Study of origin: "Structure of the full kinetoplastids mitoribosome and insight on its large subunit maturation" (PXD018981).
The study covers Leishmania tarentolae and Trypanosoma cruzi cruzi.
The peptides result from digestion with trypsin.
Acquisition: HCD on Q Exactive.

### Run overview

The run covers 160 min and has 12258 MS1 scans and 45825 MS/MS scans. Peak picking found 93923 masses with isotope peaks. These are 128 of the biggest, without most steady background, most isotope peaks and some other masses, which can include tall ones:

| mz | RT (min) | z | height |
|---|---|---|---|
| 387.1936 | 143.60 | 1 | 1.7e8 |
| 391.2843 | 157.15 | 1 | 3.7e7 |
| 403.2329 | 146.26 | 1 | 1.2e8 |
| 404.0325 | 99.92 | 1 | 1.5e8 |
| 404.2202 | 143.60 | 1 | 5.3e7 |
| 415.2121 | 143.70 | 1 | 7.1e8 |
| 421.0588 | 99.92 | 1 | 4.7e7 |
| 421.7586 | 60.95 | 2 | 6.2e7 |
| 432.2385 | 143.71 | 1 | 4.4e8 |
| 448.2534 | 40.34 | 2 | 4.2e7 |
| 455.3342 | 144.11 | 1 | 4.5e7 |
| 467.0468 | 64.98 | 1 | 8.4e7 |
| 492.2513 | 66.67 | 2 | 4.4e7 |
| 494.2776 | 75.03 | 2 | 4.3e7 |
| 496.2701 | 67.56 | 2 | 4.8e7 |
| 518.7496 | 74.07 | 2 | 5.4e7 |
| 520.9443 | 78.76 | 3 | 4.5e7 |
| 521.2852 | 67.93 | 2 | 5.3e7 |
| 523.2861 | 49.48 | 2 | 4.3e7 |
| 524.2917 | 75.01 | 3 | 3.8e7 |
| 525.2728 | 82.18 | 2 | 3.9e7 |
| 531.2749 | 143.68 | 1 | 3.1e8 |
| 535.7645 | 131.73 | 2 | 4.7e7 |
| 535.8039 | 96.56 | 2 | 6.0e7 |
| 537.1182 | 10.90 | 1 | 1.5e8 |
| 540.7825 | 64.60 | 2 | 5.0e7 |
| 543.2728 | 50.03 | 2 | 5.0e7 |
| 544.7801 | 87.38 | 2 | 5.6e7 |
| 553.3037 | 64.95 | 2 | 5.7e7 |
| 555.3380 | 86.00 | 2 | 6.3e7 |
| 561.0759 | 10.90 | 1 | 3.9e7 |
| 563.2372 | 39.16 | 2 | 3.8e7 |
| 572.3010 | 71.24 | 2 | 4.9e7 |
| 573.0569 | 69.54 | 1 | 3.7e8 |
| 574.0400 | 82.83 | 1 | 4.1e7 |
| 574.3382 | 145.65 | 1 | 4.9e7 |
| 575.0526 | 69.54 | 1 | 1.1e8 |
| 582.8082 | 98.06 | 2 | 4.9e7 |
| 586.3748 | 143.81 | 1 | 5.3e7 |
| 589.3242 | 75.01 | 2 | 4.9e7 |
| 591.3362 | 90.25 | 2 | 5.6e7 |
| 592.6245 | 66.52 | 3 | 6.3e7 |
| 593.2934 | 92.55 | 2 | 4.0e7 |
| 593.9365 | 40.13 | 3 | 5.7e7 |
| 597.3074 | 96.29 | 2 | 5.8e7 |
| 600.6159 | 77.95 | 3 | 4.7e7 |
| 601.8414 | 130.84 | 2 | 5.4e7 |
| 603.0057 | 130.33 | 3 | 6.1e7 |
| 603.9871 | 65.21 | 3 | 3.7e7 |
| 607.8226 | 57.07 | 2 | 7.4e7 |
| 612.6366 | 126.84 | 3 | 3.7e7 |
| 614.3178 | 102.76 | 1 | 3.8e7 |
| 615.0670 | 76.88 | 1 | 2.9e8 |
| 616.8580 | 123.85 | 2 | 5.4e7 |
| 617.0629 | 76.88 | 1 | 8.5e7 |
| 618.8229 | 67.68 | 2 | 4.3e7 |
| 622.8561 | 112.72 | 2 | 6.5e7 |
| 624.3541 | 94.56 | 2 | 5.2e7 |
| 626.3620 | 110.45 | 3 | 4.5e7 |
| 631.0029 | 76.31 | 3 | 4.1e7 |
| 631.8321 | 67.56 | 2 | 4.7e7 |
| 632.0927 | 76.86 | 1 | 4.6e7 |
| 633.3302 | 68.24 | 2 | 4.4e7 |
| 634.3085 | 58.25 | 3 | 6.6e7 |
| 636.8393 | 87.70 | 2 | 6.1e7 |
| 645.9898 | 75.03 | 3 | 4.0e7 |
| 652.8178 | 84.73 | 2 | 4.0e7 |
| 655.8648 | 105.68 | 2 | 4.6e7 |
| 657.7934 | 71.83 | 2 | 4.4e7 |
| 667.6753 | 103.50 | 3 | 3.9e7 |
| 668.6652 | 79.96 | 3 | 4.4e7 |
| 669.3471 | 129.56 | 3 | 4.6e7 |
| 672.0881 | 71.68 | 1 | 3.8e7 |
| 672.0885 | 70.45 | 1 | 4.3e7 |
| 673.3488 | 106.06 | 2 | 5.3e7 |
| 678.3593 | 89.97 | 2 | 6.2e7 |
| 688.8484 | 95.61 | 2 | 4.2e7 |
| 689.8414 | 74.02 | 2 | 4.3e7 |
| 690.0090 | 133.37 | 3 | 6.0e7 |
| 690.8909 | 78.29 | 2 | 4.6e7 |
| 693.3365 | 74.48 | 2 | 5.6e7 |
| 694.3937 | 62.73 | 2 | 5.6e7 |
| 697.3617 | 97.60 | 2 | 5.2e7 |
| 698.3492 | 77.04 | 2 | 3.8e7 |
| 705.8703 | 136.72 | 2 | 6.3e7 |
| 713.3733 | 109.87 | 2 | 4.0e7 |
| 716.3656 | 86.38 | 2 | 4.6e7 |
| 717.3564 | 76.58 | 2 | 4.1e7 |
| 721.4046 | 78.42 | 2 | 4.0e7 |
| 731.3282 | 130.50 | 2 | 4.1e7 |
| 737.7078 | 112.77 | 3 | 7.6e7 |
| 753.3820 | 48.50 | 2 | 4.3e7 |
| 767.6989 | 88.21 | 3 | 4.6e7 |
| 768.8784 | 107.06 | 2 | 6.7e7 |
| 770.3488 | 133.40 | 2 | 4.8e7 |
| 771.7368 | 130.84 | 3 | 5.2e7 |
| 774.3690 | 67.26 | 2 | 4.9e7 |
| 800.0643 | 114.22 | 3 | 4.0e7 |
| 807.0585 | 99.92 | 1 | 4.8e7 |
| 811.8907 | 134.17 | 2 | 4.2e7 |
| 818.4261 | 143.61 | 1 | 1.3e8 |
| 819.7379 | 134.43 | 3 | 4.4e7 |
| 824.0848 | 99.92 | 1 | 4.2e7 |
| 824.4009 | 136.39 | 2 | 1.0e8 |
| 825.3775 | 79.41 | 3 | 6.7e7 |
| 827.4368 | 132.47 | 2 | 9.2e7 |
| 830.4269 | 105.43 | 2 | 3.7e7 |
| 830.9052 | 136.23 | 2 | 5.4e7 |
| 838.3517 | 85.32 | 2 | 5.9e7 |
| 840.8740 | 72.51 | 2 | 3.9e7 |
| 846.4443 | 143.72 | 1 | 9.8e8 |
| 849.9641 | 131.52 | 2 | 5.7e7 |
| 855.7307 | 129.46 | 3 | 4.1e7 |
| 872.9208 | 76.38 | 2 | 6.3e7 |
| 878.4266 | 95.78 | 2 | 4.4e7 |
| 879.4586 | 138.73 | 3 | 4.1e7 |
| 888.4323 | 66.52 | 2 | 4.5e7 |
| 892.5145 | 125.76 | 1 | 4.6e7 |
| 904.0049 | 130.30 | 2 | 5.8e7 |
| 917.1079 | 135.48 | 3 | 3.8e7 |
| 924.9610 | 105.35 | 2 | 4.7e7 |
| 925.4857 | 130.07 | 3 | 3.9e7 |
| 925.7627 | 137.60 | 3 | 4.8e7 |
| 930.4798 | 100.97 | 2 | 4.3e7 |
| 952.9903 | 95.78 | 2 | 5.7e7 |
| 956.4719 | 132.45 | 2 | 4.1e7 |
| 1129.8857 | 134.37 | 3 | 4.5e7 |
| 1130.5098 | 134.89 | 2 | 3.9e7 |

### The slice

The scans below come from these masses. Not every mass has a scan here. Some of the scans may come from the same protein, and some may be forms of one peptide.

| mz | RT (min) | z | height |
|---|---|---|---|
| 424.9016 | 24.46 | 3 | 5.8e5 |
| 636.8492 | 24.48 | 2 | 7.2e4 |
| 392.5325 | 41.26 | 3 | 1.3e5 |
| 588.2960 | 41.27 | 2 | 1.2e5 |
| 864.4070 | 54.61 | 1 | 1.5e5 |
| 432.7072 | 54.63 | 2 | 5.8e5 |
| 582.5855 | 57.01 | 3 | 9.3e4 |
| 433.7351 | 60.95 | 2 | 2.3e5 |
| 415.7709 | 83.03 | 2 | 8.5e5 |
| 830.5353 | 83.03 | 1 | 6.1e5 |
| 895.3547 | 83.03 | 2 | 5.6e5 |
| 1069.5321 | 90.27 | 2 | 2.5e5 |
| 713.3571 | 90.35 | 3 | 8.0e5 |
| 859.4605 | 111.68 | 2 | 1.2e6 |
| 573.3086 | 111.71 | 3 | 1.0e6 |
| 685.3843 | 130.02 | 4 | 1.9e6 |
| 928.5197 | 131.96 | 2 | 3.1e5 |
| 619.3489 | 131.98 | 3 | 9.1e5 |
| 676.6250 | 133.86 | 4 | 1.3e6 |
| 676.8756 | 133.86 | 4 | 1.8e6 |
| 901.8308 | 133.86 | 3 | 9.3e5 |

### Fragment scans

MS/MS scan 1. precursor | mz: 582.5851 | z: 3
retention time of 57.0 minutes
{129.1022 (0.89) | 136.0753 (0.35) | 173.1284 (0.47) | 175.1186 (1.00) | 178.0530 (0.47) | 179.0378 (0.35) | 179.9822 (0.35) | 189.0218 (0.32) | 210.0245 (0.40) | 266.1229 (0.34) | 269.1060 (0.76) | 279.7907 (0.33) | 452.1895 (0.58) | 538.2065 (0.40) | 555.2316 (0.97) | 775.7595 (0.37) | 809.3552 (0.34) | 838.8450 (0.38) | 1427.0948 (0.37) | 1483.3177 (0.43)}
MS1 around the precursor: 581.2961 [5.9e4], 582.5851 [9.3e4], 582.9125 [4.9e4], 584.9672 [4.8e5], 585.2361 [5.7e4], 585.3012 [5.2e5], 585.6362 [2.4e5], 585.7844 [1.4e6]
Peak identities: none made
Best hit: unidentified

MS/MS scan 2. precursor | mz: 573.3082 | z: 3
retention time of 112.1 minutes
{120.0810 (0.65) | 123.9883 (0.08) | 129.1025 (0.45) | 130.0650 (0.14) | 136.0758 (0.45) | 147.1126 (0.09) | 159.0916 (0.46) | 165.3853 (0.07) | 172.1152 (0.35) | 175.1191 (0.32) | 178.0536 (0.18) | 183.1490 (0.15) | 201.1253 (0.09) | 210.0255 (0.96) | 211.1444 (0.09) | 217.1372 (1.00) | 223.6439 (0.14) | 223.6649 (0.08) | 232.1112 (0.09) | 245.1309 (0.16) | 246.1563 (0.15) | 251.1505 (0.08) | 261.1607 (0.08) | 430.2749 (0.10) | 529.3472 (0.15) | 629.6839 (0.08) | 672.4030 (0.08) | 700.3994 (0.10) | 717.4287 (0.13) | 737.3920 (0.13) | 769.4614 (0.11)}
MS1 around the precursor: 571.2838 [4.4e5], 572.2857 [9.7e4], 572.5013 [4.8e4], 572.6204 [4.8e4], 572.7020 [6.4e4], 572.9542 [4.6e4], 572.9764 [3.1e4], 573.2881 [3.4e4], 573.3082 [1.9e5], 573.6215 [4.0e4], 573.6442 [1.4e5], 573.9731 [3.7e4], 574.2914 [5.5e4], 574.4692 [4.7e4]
Peak identities: {"y1": 175.1191, "y2": 246.1563, "y4": 430.2749, "y5": 529.3472, "y13++": 737.3920, "b2": 245.1309, "a2": 217.1372}
Best hit: MIDC(+57.02)IGRETLVAIAR (prob. 90%)

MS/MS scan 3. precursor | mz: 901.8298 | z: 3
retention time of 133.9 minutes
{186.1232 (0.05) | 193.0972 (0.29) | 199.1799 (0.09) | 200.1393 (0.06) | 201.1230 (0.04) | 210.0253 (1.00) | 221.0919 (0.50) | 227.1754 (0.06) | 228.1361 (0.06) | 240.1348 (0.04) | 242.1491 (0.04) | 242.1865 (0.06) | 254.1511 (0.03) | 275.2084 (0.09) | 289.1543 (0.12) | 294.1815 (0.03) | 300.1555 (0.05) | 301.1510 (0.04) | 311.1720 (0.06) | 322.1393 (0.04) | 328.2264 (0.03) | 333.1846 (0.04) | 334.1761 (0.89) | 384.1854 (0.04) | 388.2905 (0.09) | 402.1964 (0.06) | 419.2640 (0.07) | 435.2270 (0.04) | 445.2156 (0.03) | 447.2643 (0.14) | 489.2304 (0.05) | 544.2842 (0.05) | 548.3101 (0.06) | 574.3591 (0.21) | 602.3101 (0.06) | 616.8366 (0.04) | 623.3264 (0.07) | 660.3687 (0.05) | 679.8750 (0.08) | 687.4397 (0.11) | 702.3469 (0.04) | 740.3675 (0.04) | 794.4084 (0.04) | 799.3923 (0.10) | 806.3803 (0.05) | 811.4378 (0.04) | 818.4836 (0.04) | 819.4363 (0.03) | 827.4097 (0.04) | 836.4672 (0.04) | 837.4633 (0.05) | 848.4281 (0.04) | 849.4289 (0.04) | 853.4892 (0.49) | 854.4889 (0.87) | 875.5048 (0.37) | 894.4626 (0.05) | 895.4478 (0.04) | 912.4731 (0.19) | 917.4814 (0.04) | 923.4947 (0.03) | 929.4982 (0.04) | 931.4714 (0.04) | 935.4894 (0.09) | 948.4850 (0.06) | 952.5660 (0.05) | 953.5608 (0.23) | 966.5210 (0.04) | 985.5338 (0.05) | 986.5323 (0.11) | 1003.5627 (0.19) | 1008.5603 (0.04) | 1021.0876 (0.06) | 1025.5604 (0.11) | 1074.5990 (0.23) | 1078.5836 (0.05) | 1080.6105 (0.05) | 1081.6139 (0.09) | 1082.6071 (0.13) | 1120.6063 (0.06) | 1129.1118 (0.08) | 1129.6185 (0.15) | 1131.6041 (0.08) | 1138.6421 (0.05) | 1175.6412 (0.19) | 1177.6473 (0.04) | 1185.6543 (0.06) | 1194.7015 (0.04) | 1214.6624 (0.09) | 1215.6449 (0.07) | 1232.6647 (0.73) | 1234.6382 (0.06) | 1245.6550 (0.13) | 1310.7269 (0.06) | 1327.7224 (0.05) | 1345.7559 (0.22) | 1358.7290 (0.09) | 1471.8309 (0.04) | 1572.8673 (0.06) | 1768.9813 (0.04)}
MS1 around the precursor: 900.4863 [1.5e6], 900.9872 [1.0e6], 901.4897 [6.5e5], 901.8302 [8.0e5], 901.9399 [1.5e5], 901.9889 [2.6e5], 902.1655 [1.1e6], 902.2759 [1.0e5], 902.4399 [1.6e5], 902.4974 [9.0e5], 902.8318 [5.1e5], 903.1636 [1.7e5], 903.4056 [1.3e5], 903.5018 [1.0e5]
Peak identities: {"y2": 275.2084, "y3": 388.2905, "y5": 574.3591, "y6": 687.4397, "y7": 818.4836, "y8": 875.5048, "y9": 1003.5627, "y10": 1074.5990, "y11": 1175.6412, "y12": 1232.6647, "y12++": 616.8366, "y13": 1345.7559, "y15": 1572.8673, "y16++": 836.4672, "y17": 1768.9813, "y20++": 1021.0876, "y21++": 1078.5836, "y22++": 1129.1118, "y23++": 1185.6543, "b2": 221.0919, "b3": 334.1761, "b4": 447.2643, "b5": 548.3101, "b9": 935.4894, "b11": 1131.6041, "b12": 1245.6550, "b12++": 623.3264, "b13": 1358.7290, "b13++": 679.8750, "b14": 1471.8309, "y9-H2O": 985.5338, "y9-NH3": 986.5323, "y12-H2O": 1214.6624, "y12-NH3": 1215.6449, "y13-H2O": 1327.7224, "y22-NH3++": 1120.6063, "b7-H2O": 702.3469, "b9-H2O": 917.4814, "a2": 193.0972, "a4": 419.2640, "int GK": 186.1232, "int LI-CO": 199.1799, "int NL-CO": 200.1393, "int LI": 227.1754, "int NL": 228.1361, "int LK": 242.1865, "int IGE": 300.1555, "int DGK": 301.1510, "int PVN": 311.1720, "int TDGK": 402.1964, "y22++ M+1": 1129.6185}
Best hit: GYLITDGKSPVNLLGTAQGMIGELKK (prob. 99%)

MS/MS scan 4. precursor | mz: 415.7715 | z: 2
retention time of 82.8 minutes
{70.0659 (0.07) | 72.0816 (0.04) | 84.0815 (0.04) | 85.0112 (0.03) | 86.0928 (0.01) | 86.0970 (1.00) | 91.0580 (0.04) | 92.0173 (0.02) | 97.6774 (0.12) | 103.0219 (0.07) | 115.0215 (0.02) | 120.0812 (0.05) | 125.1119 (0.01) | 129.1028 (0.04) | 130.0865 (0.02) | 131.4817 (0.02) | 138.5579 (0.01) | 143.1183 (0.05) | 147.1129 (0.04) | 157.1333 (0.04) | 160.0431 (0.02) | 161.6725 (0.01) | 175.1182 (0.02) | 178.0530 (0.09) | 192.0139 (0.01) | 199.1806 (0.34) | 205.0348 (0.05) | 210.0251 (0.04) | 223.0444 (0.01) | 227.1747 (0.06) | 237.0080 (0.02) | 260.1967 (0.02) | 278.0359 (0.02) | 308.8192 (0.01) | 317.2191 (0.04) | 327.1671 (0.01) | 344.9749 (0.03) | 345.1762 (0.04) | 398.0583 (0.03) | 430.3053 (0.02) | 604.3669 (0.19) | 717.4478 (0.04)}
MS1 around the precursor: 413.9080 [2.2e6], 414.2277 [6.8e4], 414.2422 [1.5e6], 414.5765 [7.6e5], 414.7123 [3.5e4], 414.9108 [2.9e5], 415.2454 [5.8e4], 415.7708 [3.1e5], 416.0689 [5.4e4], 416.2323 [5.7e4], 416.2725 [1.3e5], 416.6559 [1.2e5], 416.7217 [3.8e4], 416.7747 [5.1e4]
Peak identities: {"y1": 147.1129, "y2": 260.1967, "y3": 317.2191, "y4": 430.3053, "y6": 604.3669, "y7": 717.4478, "b2": 227.1747, "y1-H2O": 129.1028, "y1-NH3": 130.0865, "a2": 199.1806, "int SSLG": 345.1762, "imm K-NH3": 84.0815, "imm L/I": 86.0970}
Best hit: LLSSLGLK (prob. 99%)

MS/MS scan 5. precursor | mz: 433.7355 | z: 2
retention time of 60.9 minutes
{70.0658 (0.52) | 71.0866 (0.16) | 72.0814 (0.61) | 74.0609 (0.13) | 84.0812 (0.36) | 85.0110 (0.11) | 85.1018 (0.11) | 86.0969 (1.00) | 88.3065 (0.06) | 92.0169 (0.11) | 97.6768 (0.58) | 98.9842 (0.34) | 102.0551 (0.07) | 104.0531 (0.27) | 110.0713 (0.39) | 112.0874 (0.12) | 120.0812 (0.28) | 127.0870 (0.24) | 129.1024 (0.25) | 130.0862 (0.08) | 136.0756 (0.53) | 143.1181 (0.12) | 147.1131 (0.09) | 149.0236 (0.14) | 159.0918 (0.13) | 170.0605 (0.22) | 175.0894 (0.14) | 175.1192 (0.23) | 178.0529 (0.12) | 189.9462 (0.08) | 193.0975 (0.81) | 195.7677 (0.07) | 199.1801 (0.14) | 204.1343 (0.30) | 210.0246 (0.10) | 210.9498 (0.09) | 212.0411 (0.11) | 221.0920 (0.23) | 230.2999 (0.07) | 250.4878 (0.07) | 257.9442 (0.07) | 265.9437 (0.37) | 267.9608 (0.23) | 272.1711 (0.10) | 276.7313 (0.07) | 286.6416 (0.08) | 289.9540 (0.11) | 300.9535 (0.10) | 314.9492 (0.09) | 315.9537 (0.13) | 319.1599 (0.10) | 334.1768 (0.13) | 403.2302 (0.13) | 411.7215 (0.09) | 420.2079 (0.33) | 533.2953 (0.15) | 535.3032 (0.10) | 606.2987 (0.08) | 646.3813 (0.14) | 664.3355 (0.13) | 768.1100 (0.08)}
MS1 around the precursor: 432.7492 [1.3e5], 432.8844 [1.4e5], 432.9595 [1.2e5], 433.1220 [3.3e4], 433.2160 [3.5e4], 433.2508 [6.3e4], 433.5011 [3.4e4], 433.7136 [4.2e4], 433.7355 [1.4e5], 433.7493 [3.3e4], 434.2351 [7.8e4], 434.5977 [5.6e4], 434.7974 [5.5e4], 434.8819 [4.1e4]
Peak identities: {"y1": 147.1131, "y2": 204.1343, "y3": 319.1599, "y4": 420.2079, "y5": 533.2953, "y6": 646.3813, "b2": 221.0920, "b3": 334.1768, "y1-H2O": 129.1024, "y1-NH3": 130.0862, "a2": 193.0975, "imm T": 74.0609, "imm K-NH3": 84.0812, "imm L/I": 86.0969, "imm Y": 136.0756}
Best hit: GYLITDGK (prob. 99%)

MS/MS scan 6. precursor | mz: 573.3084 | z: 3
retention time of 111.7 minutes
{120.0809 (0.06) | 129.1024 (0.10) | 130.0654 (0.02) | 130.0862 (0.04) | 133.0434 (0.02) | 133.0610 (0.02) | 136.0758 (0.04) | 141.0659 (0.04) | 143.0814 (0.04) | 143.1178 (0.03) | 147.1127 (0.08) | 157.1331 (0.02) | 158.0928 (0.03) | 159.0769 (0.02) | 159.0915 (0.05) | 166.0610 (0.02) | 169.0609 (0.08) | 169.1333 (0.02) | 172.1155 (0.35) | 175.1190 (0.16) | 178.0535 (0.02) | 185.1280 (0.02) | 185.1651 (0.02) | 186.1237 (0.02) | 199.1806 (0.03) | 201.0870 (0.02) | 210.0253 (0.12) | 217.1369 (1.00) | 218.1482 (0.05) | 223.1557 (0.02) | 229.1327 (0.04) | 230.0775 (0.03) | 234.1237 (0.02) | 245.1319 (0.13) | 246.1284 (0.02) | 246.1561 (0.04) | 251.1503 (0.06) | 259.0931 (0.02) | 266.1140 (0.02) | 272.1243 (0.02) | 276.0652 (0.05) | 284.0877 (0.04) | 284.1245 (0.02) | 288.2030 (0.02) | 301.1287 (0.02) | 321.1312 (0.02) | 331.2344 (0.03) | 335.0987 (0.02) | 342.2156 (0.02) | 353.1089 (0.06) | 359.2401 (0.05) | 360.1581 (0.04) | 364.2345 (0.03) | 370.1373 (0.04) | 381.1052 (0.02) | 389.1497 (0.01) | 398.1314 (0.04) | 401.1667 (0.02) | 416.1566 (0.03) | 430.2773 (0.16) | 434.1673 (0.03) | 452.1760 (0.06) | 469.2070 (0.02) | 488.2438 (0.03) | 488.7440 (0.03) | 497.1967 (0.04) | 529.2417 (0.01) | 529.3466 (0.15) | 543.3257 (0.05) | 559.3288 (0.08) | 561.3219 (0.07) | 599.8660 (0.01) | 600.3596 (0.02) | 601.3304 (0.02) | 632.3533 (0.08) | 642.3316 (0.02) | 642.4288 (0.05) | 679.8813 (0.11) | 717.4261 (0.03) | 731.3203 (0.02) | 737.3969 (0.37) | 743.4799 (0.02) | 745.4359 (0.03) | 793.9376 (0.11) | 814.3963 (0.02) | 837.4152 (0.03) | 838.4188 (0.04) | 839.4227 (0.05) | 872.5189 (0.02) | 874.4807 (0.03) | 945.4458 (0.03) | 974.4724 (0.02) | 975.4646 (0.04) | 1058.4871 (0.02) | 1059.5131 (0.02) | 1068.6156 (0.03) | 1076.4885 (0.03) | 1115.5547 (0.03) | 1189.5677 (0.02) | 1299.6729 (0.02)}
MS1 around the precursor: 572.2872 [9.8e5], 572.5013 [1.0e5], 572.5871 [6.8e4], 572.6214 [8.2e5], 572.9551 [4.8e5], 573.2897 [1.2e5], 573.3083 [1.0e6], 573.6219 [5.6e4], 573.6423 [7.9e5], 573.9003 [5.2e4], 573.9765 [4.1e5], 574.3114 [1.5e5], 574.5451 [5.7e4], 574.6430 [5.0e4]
The same precursor as scan 2 and at about the same time. Recurring here: that scan's b2, y1, y2, y4, y5 and y13++.
Peak identities: {"y1": 175.1190, "y2": 246.1561, "y3": 359.2401, "y4": 430.2773, "y5": 529.3466, "y6": 642.4288, "y7": 743.4799, "y8": 872.5189, "y10++": 543.3257, "y11++": 599.8660, "y12++": 679.8813, "y13++": 737.3969, "y14++": 793.9376, "b2": 245.1319, "b3": 360.1581, "b9": 1076.4885, "b10": 1189.5677, "y1-NH3": 158.0928, "y2-NH3": 229.1327, "y3-NH3": 342.2156, "y10-NH3": 1068.6156, "a2": 217.1369, "int AI-CO": 157.1331, "int AI": 185.1280, "int DC(+57.02)": 276.0652, "int IDC(+57.02)": 389.1497, "imm C(cam)": 133.0434}
Best hit: MIDC(+57.02)IGRETLVAIAR (prob. 99%)
Another precursor seems to contribute: EGDNVLIHYDPMLAK (3+), giving y1 147.1127, y2 218.1482, y3 331.2344, y5 559.3288, y7 837.4152, y8 974.4724

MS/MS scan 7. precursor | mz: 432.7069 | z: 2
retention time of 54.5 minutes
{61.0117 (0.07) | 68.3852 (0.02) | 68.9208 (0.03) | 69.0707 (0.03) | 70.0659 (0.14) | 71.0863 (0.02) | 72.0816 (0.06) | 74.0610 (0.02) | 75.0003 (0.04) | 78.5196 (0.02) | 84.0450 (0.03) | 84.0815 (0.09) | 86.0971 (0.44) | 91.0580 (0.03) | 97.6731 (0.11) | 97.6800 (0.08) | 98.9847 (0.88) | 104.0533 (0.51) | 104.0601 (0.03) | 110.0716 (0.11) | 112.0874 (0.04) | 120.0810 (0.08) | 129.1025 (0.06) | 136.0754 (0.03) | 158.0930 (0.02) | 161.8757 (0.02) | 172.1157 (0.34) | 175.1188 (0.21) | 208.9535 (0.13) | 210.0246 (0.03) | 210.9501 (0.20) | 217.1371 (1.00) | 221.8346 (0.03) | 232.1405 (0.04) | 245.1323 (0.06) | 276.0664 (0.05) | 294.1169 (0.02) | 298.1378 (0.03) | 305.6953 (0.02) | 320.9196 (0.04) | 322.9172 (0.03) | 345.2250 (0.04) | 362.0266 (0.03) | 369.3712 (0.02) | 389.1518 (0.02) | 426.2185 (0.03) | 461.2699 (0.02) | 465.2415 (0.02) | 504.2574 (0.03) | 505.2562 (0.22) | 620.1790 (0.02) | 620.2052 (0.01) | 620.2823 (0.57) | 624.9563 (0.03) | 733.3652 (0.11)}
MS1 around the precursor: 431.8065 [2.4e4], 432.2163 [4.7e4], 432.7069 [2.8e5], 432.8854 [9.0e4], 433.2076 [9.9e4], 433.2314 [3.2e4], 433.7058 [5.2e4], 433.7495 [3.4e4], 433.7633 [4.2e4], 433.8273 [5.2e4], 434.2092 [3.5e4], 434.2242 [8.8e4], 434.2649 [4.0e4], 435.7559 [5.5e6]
Peak identities: {"y1": 175.1188, "y2": 232.1405, "y3": 345.2250, "y4": 505.2562, "y5": 620.2823, "y6": 733.3652, "b2": 245.1323, "y1-NH3": 158.0930, "a2": 217.1371, "int DC(+57.02)": 276.0664, "int IDC(+57.02)": 389.1518, "imm L/I": 86.0971, "imm M": 104.0533, "imm R-NH3": 112.0874}
Best hit: MIDC(+57.02)IGR (prob. 99%)

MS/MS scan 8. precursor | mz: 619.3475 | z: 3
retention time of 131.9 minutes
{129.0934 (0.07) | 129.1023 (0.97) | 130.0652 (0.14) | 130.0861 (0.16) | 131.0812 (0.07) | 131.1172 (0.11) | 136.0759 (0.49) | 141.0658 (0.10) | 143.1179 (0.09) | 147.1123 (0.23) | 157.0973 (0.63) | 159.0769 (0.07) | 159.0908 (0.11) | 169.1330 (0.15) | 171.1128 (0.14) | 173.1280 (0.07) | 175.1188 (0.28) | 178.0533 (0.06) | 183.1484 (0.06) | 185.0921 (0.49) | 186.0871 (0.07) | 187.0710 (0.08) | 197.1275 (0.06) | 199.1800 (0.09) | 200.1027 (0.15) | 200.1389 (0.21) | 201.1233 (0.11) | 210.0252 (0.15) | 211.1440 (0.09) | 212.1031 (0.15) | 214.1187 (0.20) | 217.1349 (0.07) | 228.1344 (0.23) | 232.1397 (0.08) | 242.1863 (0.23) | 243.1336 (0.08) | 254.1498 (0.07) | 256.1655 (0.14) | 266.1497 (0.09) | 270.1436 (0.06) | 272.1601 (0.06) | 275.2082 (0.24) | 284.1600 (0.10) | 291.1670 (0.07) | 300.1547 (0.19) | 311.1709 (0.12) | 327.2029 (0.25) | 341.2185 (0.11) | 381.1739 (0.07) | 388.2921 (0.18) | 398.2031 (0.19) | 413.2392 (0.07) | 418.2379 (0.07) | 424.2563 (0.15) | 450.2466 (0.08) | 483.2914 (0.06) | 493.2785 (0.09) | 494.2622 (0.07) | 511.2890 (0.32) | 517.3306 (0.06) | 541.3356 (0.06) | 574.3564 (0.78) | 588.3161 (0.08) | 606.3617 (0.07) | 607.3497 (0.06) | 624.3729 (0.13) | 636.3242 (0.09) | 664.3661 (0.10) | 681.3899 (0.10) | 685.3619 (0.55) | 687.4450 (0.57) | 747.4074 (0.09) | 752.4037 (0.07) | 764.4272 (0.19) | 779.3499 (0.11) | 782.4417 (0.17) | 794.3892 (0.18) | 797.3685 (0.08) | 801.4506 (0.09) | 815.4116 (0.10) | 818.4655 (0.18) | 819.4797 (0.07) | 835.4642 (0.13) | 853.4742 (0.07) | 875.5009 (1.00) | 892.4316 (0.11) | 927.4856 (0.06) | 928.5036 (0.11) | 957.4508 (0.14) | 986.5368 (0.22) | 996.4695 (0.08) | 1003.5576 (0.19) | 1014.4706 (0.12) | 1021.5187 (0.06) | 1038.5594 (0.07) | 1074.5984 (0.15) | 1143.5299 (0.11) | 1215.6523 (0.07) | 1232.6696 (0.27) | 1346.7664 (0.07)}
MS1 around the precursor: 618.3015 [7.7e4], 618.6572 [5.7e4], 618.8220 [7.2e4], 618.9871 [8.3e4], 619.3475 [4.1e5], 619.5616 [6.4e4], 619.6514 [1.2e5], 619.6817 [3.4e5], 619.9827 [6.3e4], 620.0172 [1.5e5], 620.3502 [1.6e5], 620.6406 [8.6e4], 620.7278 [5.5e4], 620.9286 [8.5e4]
Against scan 3, the neutral mass is about 847.45 Da lighter. Shared peaks include scan 3's y2, y3, y5, y6, y8, y9, y10 and y12. Moved by the same mass: scan 3's b11 to 284.1600 (b3 here), b12 to 398.2031 (b4 here), b13 to 511.2890 (b5 here), b14 to 624.3729 (b6 here).
Peak identities: {"y1": 147.1123, "y2": 275.2082, "y3": 388.2921, "y4": 517.3306, "y5": 574.3564, "y6": 687.4450, "y8": 875.5009, "y9": 1003.5576, "y10": 1074.5984, "y12": 1232.6696, "b2": 185.0921, "b3": 284.1600, "b4": 398.2031, "b5": 511.2890, "b6": 624.3729, "b7": 681.3899, "b8": 782.4417, "b9": 853.4742, "b11": 1038.5594, "y1-H2O": 129.1023, "y1-NH3": 130.0861, "y7-NH3": 801.4506, "y9-NH3": 986.5368, "y12-NH3": 1215.6523, "b3-H2O": 266.1497, "b4-NH3": 381.1739, "b5-H2O": 493.2785, "b5-NH3": 494.2622, "b6-H2O": 606.3617, "b6-NH3": 607.3497, "b7-NH3": 664.3661, "b8-H2O": 764.4272, "b9-H2O": 835.4642, "b11-NH3": 1021.5187, "a2": 157.0973, "a3": 256.1655, "a5": 483.2914, "int GT-CO": 131.0812, "int GT-H2O": 141.0658, "int LG-CO": 143.1179, "int GT": 159.0769, "int PV-CO": 169.1330, "int LG": 171.1128, "int QG": 186.0871, "int GE": 187.0710, "int PV": 197.1275, "int AQ": 200.1027, "int NL-CO": 200.1389, "int VN": 214.1187, "int NL": 228.1344, "int LK": 242.1863, "int EL": 243.1336, "int LGT-H2O": 254.1498, "int LGT": 272.1601, "int IGE": 300.1547, "int PVN": 311.1709, "int VNL": 327.2029, "int NLL": 341.2185, "int IGEL": 413.2392, "int PVNL": 424.2563}
Best hit: SPVNLLGTAQGMIGELKK (prob. 98%)

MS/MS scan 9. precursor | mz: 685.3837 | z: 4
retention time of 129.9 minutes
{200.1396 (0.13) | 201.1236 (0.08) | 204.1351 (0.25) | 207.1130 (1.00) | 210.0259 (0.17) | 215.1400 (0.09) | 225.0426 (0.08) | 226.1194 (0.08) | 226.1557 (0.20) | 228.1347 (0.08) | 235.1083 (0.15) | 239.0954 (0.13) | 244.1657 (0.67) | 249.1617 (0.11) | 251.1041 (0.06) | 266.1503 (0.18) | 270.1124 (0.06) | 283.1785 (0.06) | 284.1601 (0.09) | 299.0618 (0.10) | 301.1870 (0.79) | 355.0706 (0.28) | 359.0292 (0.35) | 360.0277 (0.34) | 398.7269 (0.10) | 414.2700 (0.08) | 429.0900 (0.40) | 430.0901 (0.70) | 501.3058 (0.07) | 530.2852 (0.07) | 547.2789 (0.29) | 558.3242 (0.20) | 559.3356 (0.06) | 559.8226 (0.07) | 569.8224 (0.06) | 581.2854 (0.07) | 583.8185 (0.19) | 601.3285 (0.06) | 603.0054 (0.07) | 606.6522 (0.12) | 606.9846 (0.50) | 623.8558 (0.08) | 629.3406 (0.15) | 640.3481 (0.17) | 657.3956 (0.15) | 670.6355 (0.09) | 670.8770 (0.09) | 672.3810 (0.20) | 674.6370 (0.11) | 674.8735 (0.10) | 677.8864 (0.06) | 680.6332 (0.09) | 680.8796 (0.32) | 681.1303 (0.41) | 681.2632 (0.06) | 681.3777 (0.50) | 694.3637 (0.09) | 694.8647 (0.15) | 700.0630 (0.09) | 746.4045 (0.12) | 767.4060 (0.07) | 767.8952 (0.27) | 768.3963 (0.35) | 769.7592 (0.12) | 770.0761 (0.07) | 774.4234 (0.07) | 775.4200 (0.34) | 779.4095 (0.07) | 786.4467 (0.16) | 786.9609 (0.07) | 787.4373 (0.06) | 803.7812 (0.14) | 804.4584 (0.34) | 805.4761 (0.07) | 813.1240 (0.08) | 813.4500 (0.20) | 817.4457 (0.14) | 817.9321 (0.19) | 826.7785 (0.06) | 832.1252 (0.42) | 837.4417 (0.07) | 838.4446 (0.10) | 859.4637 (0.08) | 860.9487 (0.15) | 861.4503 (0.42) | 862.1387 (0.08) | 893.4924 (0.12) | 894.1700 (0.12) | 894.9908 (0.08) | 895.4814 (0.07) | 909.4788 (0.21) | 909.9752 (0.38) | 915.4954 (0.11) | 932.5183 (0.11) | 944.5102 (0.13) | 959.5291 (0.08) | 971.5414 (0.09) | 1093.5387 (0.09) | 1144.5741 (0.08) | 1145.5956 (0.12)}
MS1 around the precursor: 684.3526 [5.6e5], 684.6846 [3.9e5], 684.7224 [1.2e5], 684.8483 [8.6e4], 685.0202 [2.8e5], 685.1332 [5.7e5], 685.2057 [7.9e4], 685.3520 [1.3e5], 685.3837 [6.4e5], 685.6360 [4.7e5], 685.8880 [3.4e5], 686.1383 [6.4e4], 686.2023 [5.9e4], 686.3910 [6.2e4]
Peak identities: none made
Best hit: unknown

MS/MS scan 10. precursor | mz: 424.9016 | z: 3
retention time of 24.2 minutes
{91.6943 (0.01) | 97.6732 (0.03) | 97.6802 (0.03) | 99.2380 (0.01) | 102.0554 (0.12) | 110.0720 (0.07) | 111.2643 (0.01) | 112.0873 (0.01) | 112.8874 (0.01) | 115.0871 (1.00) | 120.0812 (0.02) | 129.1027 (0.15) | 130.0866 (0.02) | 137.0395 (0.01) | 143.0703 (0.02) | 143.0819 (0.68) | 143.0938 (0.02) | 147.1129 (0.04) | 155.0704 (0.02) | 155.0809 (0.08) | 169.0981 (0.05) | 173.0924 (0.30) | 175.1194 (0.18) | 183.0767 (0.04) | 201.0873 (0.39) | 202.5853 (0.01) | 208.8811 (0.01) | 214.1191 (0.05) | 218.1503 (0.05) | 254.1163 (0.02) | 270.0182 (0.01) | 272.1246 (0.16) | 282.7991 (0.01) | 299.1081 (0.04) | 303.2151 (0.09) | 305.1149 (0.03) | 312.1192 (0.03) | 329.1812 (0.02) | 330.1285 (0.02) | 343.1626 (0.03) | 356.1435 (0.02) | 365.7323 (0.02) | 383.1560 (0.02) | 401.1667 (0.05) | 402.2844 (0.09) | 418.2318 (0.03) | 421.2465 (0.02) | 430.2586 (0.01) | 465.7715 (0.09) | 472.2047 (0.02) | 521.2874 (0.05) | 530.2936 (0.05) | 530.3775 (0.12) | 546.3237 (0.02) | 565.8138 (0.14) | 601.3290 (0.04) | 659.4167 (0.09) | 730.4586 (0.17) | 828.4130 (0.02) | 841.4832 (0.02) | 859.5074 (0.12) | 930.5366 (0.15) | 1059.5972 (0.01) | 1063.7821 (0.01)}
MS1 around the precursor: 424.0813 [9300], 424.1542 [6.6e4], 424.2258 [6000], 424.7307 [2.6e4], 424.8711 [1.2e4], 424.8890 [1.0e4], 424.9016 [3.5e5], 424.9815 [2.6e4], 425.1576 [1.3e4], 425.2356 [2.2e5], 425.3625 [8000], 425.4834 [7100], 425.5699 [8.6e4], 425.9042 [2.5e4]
Peak identities: {"y1": 175.1194, "y2": 303.2151, "y3": 402.2844, "y4": 530.3775, "y5": 659.4167, "y6": 730.4586, "y6++": 365.7323, "y7": 859.5074, "y7++": 430.2586, "y8": 930.5366, "y8++": 465.7715, "y9++": 530.2936, "y10++": 565.8138, "y11++": 601.3290, "b2": 143.0819, "b3": 214.1191, "b4": 343.1626, "y7-H2O": 841.4832, "y7-H2O++": 421.2465, "y9-H2O++": 521.2874, "a2": 115.0871, "int AE-CO": 173.0924, "int AE-H2O": 183.0767, "int AE": 201.0873, "int AAE-H2O": 254.1163, "int AAE": 272.1246, "int EAE-H2O": 312.1192, "int AEK": 329.1812, "int EAE": 330.1285, "int AEAE": 401.1667, "imm E": 102.0554, "imm R-NH3": 112.0873}
Best hit: AAAEAEAEKVKR (prob. 99%)

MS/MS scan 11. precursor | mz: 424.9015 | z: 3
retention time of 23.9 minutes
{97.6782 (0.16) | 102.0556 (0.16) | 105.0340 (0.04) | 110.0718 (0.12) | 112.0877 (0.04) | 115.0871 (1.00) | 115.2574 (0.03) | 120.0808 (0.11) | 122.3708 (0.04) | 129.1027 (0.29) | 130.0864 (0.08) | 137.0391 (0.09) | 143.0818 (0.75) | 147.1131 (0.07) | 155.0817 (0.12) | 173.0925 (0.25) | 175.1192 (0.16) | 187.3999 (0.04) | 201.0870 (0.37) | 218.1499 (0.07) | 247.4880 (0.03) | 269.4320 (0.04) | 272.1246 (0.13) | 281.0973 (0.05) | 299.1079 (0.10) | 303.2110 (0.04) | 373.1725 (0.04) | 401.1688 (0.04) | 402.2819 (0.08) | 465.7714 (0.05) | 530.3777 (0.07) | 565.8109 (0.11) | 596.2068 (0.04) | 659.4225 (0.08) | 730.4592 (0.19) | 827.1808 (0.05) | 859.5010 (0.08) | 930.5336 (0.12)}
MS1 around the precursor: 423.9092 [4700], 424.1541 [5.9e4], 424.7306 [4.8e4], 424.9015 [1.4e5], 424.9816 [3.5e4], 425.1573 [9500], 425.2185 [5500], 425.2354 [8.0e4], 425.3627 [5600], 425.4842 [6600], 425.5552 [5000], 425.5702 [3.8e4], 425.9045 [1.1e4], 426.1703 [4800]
The same precursor as scan 10 and at about the same time. Recurring here: scan 10's y3, y4, y5, y6, y7, y8, y8++ and y10++.
Peak identities: {"y1": 175.1192, "y2": 303.2110, "y3": 402.2819, "y4": 530.3777, "y5": 659.4225, "y6": 730.4592, "y7": 859.5010, "y8": 930.5336, "y8++": 465.7714, "y10++": 565.8109, "b2": 143.0818, "a2": 115.0871, "int AE-CO": 173.0925, "int AE": 201.0870, "int AAE": 272.1246, "int AEAE": 401.1688, "imm E": 102.0556, "imm R-NH3": 112.0877}
Best hit: AAAEAEAEKVKR (prob. 99%)

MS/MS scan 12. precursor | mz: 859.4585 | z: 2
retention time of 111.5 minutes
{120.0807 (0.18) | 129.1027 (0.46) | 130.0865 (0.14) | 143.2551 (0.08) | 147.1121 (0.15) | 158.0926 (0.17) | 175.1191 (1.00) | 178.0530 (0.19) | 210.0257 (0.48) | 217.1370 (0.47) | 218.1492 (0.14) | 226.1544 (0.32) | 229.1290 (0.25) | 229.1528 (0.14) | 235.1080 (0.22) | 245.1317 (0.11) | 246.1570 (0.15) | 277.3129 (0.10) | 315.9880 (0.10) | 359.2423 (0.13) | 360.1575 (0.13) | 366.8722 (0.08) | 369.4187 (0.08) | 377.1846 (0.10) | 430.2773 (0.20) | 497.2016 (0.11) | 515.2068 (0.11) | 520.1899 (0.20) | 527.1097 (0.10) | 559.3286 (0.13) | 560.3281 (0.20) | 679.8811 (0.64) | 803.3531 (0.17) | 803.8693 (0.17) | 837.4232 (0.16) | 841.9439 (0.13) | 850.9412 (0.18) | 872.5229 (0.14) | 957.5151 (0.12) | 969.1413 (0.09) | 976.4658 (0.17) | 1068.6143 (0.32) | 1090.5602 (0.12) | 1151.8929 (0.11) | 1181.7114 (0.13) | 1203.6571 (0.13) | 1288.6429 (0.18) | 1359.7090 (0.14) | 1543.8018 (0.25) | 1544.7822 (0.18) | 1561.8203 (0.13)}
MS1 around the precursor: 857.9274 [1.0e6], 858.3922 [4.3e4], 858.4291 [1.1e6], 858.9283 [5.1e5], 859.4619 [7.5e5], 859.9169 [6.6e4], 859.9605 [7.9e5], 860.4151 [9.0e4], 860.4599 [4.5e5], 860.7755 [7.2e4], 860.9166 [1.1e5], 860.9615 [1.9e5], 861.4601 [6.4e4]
Same neutral mass as scan 2, at another charge. Shared peaks include scan 2's b2, y1, y2 and y4.
Peak identities: {"y1": 175.1191, "y2": 246.1570, "y3": 359.2423, "y4": 430.2773, "y8": 872.5229, "y12++": 679.8811, "b2": 245.1317, "b3": 360.1575, "b4": 520.1899, "b11": 1288.6429, "b14": 1543.8018, "y1-NH3": 158.0926, "y2-NH3": 229.1290, "y10-NH3": 1068.6143, "y11-NH3": 1181.7114, "a2": 217.1370, "prec-NH3++": 850.9412}
Best hit: MIDC(+57.02)IGRETLVAIAR (prob. 99%)

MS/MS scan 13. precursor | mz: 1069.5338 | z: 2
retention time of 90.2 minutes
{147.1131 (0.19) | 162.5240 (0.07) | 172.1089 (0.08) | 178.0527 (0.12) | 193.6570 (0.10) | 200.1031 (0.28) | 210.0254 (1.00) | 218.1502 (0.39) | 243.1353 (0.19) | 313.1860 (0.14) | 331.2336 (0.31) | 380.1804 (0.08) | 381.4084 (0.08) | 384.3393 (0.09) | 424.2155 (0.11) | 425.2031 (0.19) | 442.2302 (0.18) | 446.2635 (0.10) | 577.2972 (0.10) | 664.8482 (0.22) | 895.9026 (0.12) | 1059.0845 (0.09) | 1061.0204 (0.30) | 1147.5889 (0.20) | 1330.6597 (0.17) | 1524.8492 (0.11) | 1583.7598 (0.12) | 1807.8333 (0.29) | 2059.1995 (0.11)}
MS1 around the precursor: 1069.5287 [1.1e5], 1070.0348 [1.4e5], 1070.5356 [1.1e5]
Peak identities: {"y1": 147.1131, "y2": 218.1502, "y3": 331.2336, "y4": 446.2635, "y5": 577.2972, "y13": 1583.7598, "b2": 200.1031, "b3": 313.1860, "b4": 442.2302, "b15": 1807.8333, "b4-H2O": 424.2155, "b4-NH3": 425.2031, "b15-NH3++": 895.9026, "a2": 172.1089, "prec-NH3++": 1061.0204, "int LE": 243.1353}
Best hit: QALELSYTQRQNEMDIAK (prob. 99%)

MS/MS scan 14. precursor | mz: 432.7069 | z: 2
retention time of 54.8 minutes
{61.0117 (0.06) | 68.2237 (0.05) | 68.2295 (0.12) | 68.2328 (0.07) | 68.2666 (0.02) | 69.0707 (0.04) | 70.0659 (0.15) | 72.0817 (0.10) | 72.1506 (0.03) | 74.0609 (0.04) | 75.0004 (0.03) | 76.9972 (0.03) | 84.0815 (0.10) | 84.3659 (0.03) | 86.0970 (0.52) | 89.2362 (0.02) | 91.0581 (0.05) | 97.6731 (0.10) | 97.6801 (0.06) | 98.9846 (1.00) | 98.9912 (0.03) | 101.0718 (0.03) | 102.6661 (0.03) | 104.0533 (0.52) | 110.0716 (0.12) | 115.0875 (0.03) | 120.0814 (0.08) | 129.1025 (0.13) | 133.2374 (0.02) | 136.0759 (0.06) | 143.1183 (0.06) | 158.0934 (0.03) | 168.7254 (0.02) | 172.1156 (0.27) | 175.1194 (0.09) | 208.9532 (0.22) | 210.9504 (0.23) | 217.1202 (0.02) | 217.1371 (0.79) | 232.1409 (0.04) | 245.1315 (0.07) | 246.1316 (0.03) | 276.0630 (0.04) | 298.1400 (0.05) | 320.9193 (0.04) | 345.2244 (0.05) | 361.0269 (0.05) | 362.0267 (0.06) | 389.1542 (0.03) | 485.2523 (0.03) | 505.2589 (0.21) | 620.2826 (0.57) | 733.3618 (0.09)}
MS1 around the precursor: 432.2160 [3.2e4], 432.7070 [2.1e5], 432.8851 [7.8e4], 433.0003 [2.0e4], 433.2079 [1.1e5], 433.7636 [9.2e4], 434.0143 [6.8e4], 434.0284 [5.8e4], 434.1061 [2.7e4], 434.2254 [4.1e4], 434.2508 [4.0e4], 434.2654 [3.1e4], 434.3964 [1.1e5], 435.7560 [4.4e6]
Same precursor as scan 7 and at about the same time. Recurring here: that scan's b2, y1, y2, y3, y4, y5 and y6.
Peak identities: {"y1": 175.1194, "y2": 232.1409, "y3": 345.2244, "y4": 505.2589, "y5": 620.2826, "y6": 733.3618, "b2": 245.1315, "y1-NH3": 158.0934, "a2": 217.1371, "int DC(+57.02)": 276.0630, "imm L/I": 86.0970, "imm M": 104.0533}
Best hit: MIDC(+57.02)IGR (prob. 99%)

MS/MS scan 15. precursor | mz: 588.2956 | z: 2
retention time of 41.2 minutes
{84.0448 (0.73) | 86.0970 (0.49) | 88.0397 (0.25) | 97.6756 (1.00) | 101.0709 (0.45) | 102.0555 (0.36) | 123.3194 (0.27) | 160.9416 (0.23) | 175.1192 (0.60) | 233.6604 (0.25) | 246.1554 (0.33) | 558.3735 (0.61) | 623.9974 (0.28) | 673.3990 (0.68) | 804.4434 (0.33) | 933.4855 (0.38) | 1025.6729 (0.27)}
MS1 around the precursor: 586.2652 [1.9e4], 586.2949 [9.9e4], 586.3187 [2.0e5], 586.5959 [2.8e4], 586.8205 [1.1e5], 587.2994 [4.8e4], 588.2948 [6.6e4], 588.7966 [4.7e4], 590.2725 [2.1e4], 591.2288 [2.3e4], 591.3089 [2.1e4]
Peak identities: {"y1": 175.1192, "y2": 246.1554, "y5": 558.3735, "y6": 673.3990, "y7": 804.4434, "y8": 933.4855, "a1": 101.0709, "imm E-H2O": 84.0448, "imm L/I": 86.0970, "imm D": 88.0397, "imm E": 102.0555}
Best hit: QNEMDIAKAR (prob. 99%)

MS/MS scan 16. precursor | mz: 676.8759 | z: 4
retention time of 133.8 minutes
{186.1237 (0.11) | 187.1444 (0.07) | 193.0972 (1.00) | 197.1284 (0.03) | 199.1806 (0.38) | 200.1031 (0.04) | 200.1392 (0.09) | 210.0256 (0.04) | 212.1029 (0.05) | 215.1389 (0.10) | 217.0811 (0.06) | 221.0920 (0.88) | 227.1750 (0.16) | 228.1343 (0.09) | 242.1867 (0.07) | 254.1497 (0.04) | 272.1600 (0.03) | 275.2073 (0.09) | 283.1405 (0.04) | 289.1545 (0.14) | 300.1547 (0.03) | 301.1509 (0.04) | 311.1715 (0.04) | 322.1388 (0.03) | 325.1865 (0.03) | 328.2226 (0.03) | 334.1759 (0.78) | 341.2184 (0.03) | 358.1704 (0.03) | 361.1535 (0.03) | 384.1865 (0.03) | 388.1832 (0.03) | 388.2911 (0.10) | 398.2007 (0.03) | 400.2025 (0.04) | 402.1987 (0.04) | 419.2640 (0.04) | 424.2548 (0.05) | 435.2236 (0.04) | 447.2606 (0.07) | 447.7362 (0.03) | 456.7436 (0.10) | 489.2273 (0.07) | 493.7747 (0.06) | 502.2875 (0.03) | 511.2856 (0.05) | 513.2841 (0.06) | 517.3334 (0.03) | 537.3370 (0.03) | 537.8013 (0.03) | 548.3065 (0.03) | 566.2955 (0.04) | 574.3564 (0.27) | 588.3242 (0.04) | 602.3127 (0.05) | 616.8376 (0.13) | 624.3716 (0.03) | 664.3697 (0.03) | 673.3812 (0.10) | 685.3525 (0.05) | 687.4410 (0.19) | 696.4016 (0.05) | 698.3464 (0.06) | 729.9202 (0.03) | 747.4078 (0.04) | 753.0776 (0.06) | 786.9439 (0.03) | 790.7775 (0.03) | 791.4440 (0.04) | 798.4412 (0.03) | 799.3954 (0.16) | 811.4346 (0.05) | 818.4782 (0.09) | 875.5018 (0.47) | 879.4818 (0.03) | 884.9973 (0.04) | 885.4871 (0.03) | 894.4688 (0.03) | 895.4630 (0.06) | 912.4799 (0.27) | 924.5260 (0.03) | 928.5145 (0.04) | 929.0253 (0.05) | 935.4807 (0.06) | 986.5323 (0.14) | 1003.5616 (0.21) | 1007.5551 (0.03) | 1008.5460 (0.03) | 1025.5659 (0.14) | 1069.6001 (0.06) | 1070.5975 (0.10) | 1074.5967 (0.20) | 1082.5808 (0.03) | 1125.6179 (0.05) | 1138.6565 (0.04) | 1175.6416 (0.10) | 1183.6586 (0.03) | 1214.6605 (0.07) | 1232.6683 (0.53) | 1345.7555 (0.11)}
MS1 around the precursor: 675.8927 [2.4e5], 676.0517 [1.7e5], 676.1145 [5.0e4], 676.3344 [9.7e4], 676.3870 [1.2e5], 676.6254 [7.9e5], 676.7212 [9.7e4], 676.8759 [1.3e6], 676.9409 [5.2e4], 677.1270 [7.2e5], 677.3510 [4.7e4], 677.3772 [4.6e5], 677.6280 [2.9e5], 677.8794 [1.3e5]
Peak identities: {"y2": 275.2073, "y3": 388.2911, "y4": 517.3334, "y5": 574.3564, "y6": 687.4410, "y7": 818.4782, "y8": 875.5018, "y9": 1003.5616, "y9++": 502.2875, "y10": 1074.5967, "y10++": 537.8013, "y11": 1175.6416, "y11++": 588.3242, "y12": 1232.6683, "y12++": 616.8376, "y13": 1345.7555, "y13++": 673.3812, "y14++": 729.9202, "y15++": 786.9439, "y17++": 884.9973, "y18++": 928.5145, "y22+++": 753.0776, "y23+++": 790.7775, "b2": 221.0920, "b3": 334.1759, "b4": 447.2606, "b5": 548.3065, "b9": 935.4807, "y9-NH3": 986.5323, "y9-NH3++": 493.7747, "y12-H2O": 1214.6605, "y13-H2O++": 664.3697, "a2": 193.0972, "a4": 419.2640, "int GK": 186.1237, "int IT-CO": 187.1444, "int PV": 197.1284, "int LI-CO": 199.1806, "int AQ": 200.1031, "int NL-CO": 200.1392, "int IT": 215.1389, "int TD": 217.0811, "int LI": 227.1750, "int NL": 228.1343, "int LK": 242.1867, "int LGT-H2O": 254.1497, "int LGT": 272.1600, "int IGE": 300.1547, "int DGK": 301.1509, "int PVN": 311.1715, "int LIT": 328.2226, "int NLL": 341.2184, "int GTAQ": 358.1704, "int DGKS": 388.1832, "int SPVN": 398.2007, "int TDGK": 402.1987, "int PVNL": 424.2548, "int PVNLL": 537.3370}
Best hit: GYLITDGKSPVNLLGTAQGMIGELKK picked at isotope +1 (prob. 99%)

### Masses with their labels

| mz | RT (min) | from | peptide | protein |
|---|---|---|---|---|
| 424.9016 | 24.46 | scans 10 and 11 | AAAEAEAEKVKR | Major vault protein (A0A640KE01) |
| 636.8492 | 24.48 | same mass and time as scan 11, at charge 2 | AAAEAEAEKVKR | Major vault protein (A0A640KE01) |
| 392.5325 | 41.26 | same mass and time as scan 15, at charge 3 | QNEMDIAKAR | Major vault protein (A0A640KE01) |
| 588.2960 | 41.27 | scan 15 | QNEMDIAKAR | Major vault protein (A0A640KE01) |
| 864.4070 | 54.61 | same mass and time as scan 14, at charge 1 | MIDC(+57.02)IGR | Major vault protein (A0A640KE01) |
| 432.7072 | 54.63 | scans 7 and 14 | MIDC(+57.02)IGR | Major vault protein (A0A640KE01) |
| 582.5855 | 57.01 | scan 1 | no label | - |
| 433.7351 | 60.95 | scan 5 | GYLITDGK | Major vault protein (A0A640KE01) |
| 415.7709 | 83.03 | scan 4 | LLSSLGLK | Major vault protein (A0A640KE01) |
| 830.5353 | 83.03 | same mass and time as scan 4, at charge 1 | LLSSLGLK | Major vault protein (A0A640KE01) |
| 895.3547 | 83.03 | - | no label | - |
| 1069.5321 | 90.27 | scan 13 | QALELSYTQRQNEMDIAK | Major vault protein (A0A640KE01) |
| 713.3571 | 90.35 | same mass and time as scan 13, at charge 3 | QALELSYTQRQNEMDIAK | Major vault protein (A0A640KE01) |
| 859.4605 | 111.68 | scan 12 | MIDC(+57.02)IGRETLVAIAR | Major vault protein (A0A640KE01) |
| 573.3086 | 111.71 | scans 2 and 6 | MIDC(+57.02)IGRETLVAIAR | Major vault protein (A0A640KE01) |
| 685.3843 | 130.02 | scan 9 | no label | - |
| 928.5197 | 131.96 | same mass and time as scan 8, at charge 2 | SPVNLLGTAQGMIGELKK | Major vault protein (A0A640KE01) |
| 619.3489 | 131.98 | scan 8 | SPVNLLGTAQGMIGELKK | Major vault protein (A0A640KE01) |
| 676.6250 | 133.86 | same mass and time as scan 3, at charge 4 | GYLITDGKSPVNLLGTAQGMIGELKK | Major vault protein (A0A640KE01) |
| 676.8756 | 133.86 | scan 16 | GYLITDGKSPVNLLGTAQGMIGELKK picked at isotope +1 | Major vault protein (A0A640KE01) |
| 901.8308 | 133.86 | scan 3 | GYLITDGKSPVNLLGTAQGMIGELKK | Major vault protein (A0A640KE01) |

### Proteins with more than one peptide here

- Scans 2, 3, 4, 5, 6, 7, 8, 10, 11, 12, 13, 14, 15 and 16: 9 peptides of Major vault protein (LtaPh_0500700, A0A640KE01). These scans cover residues 745-791 and 800-833 of its 833 residues.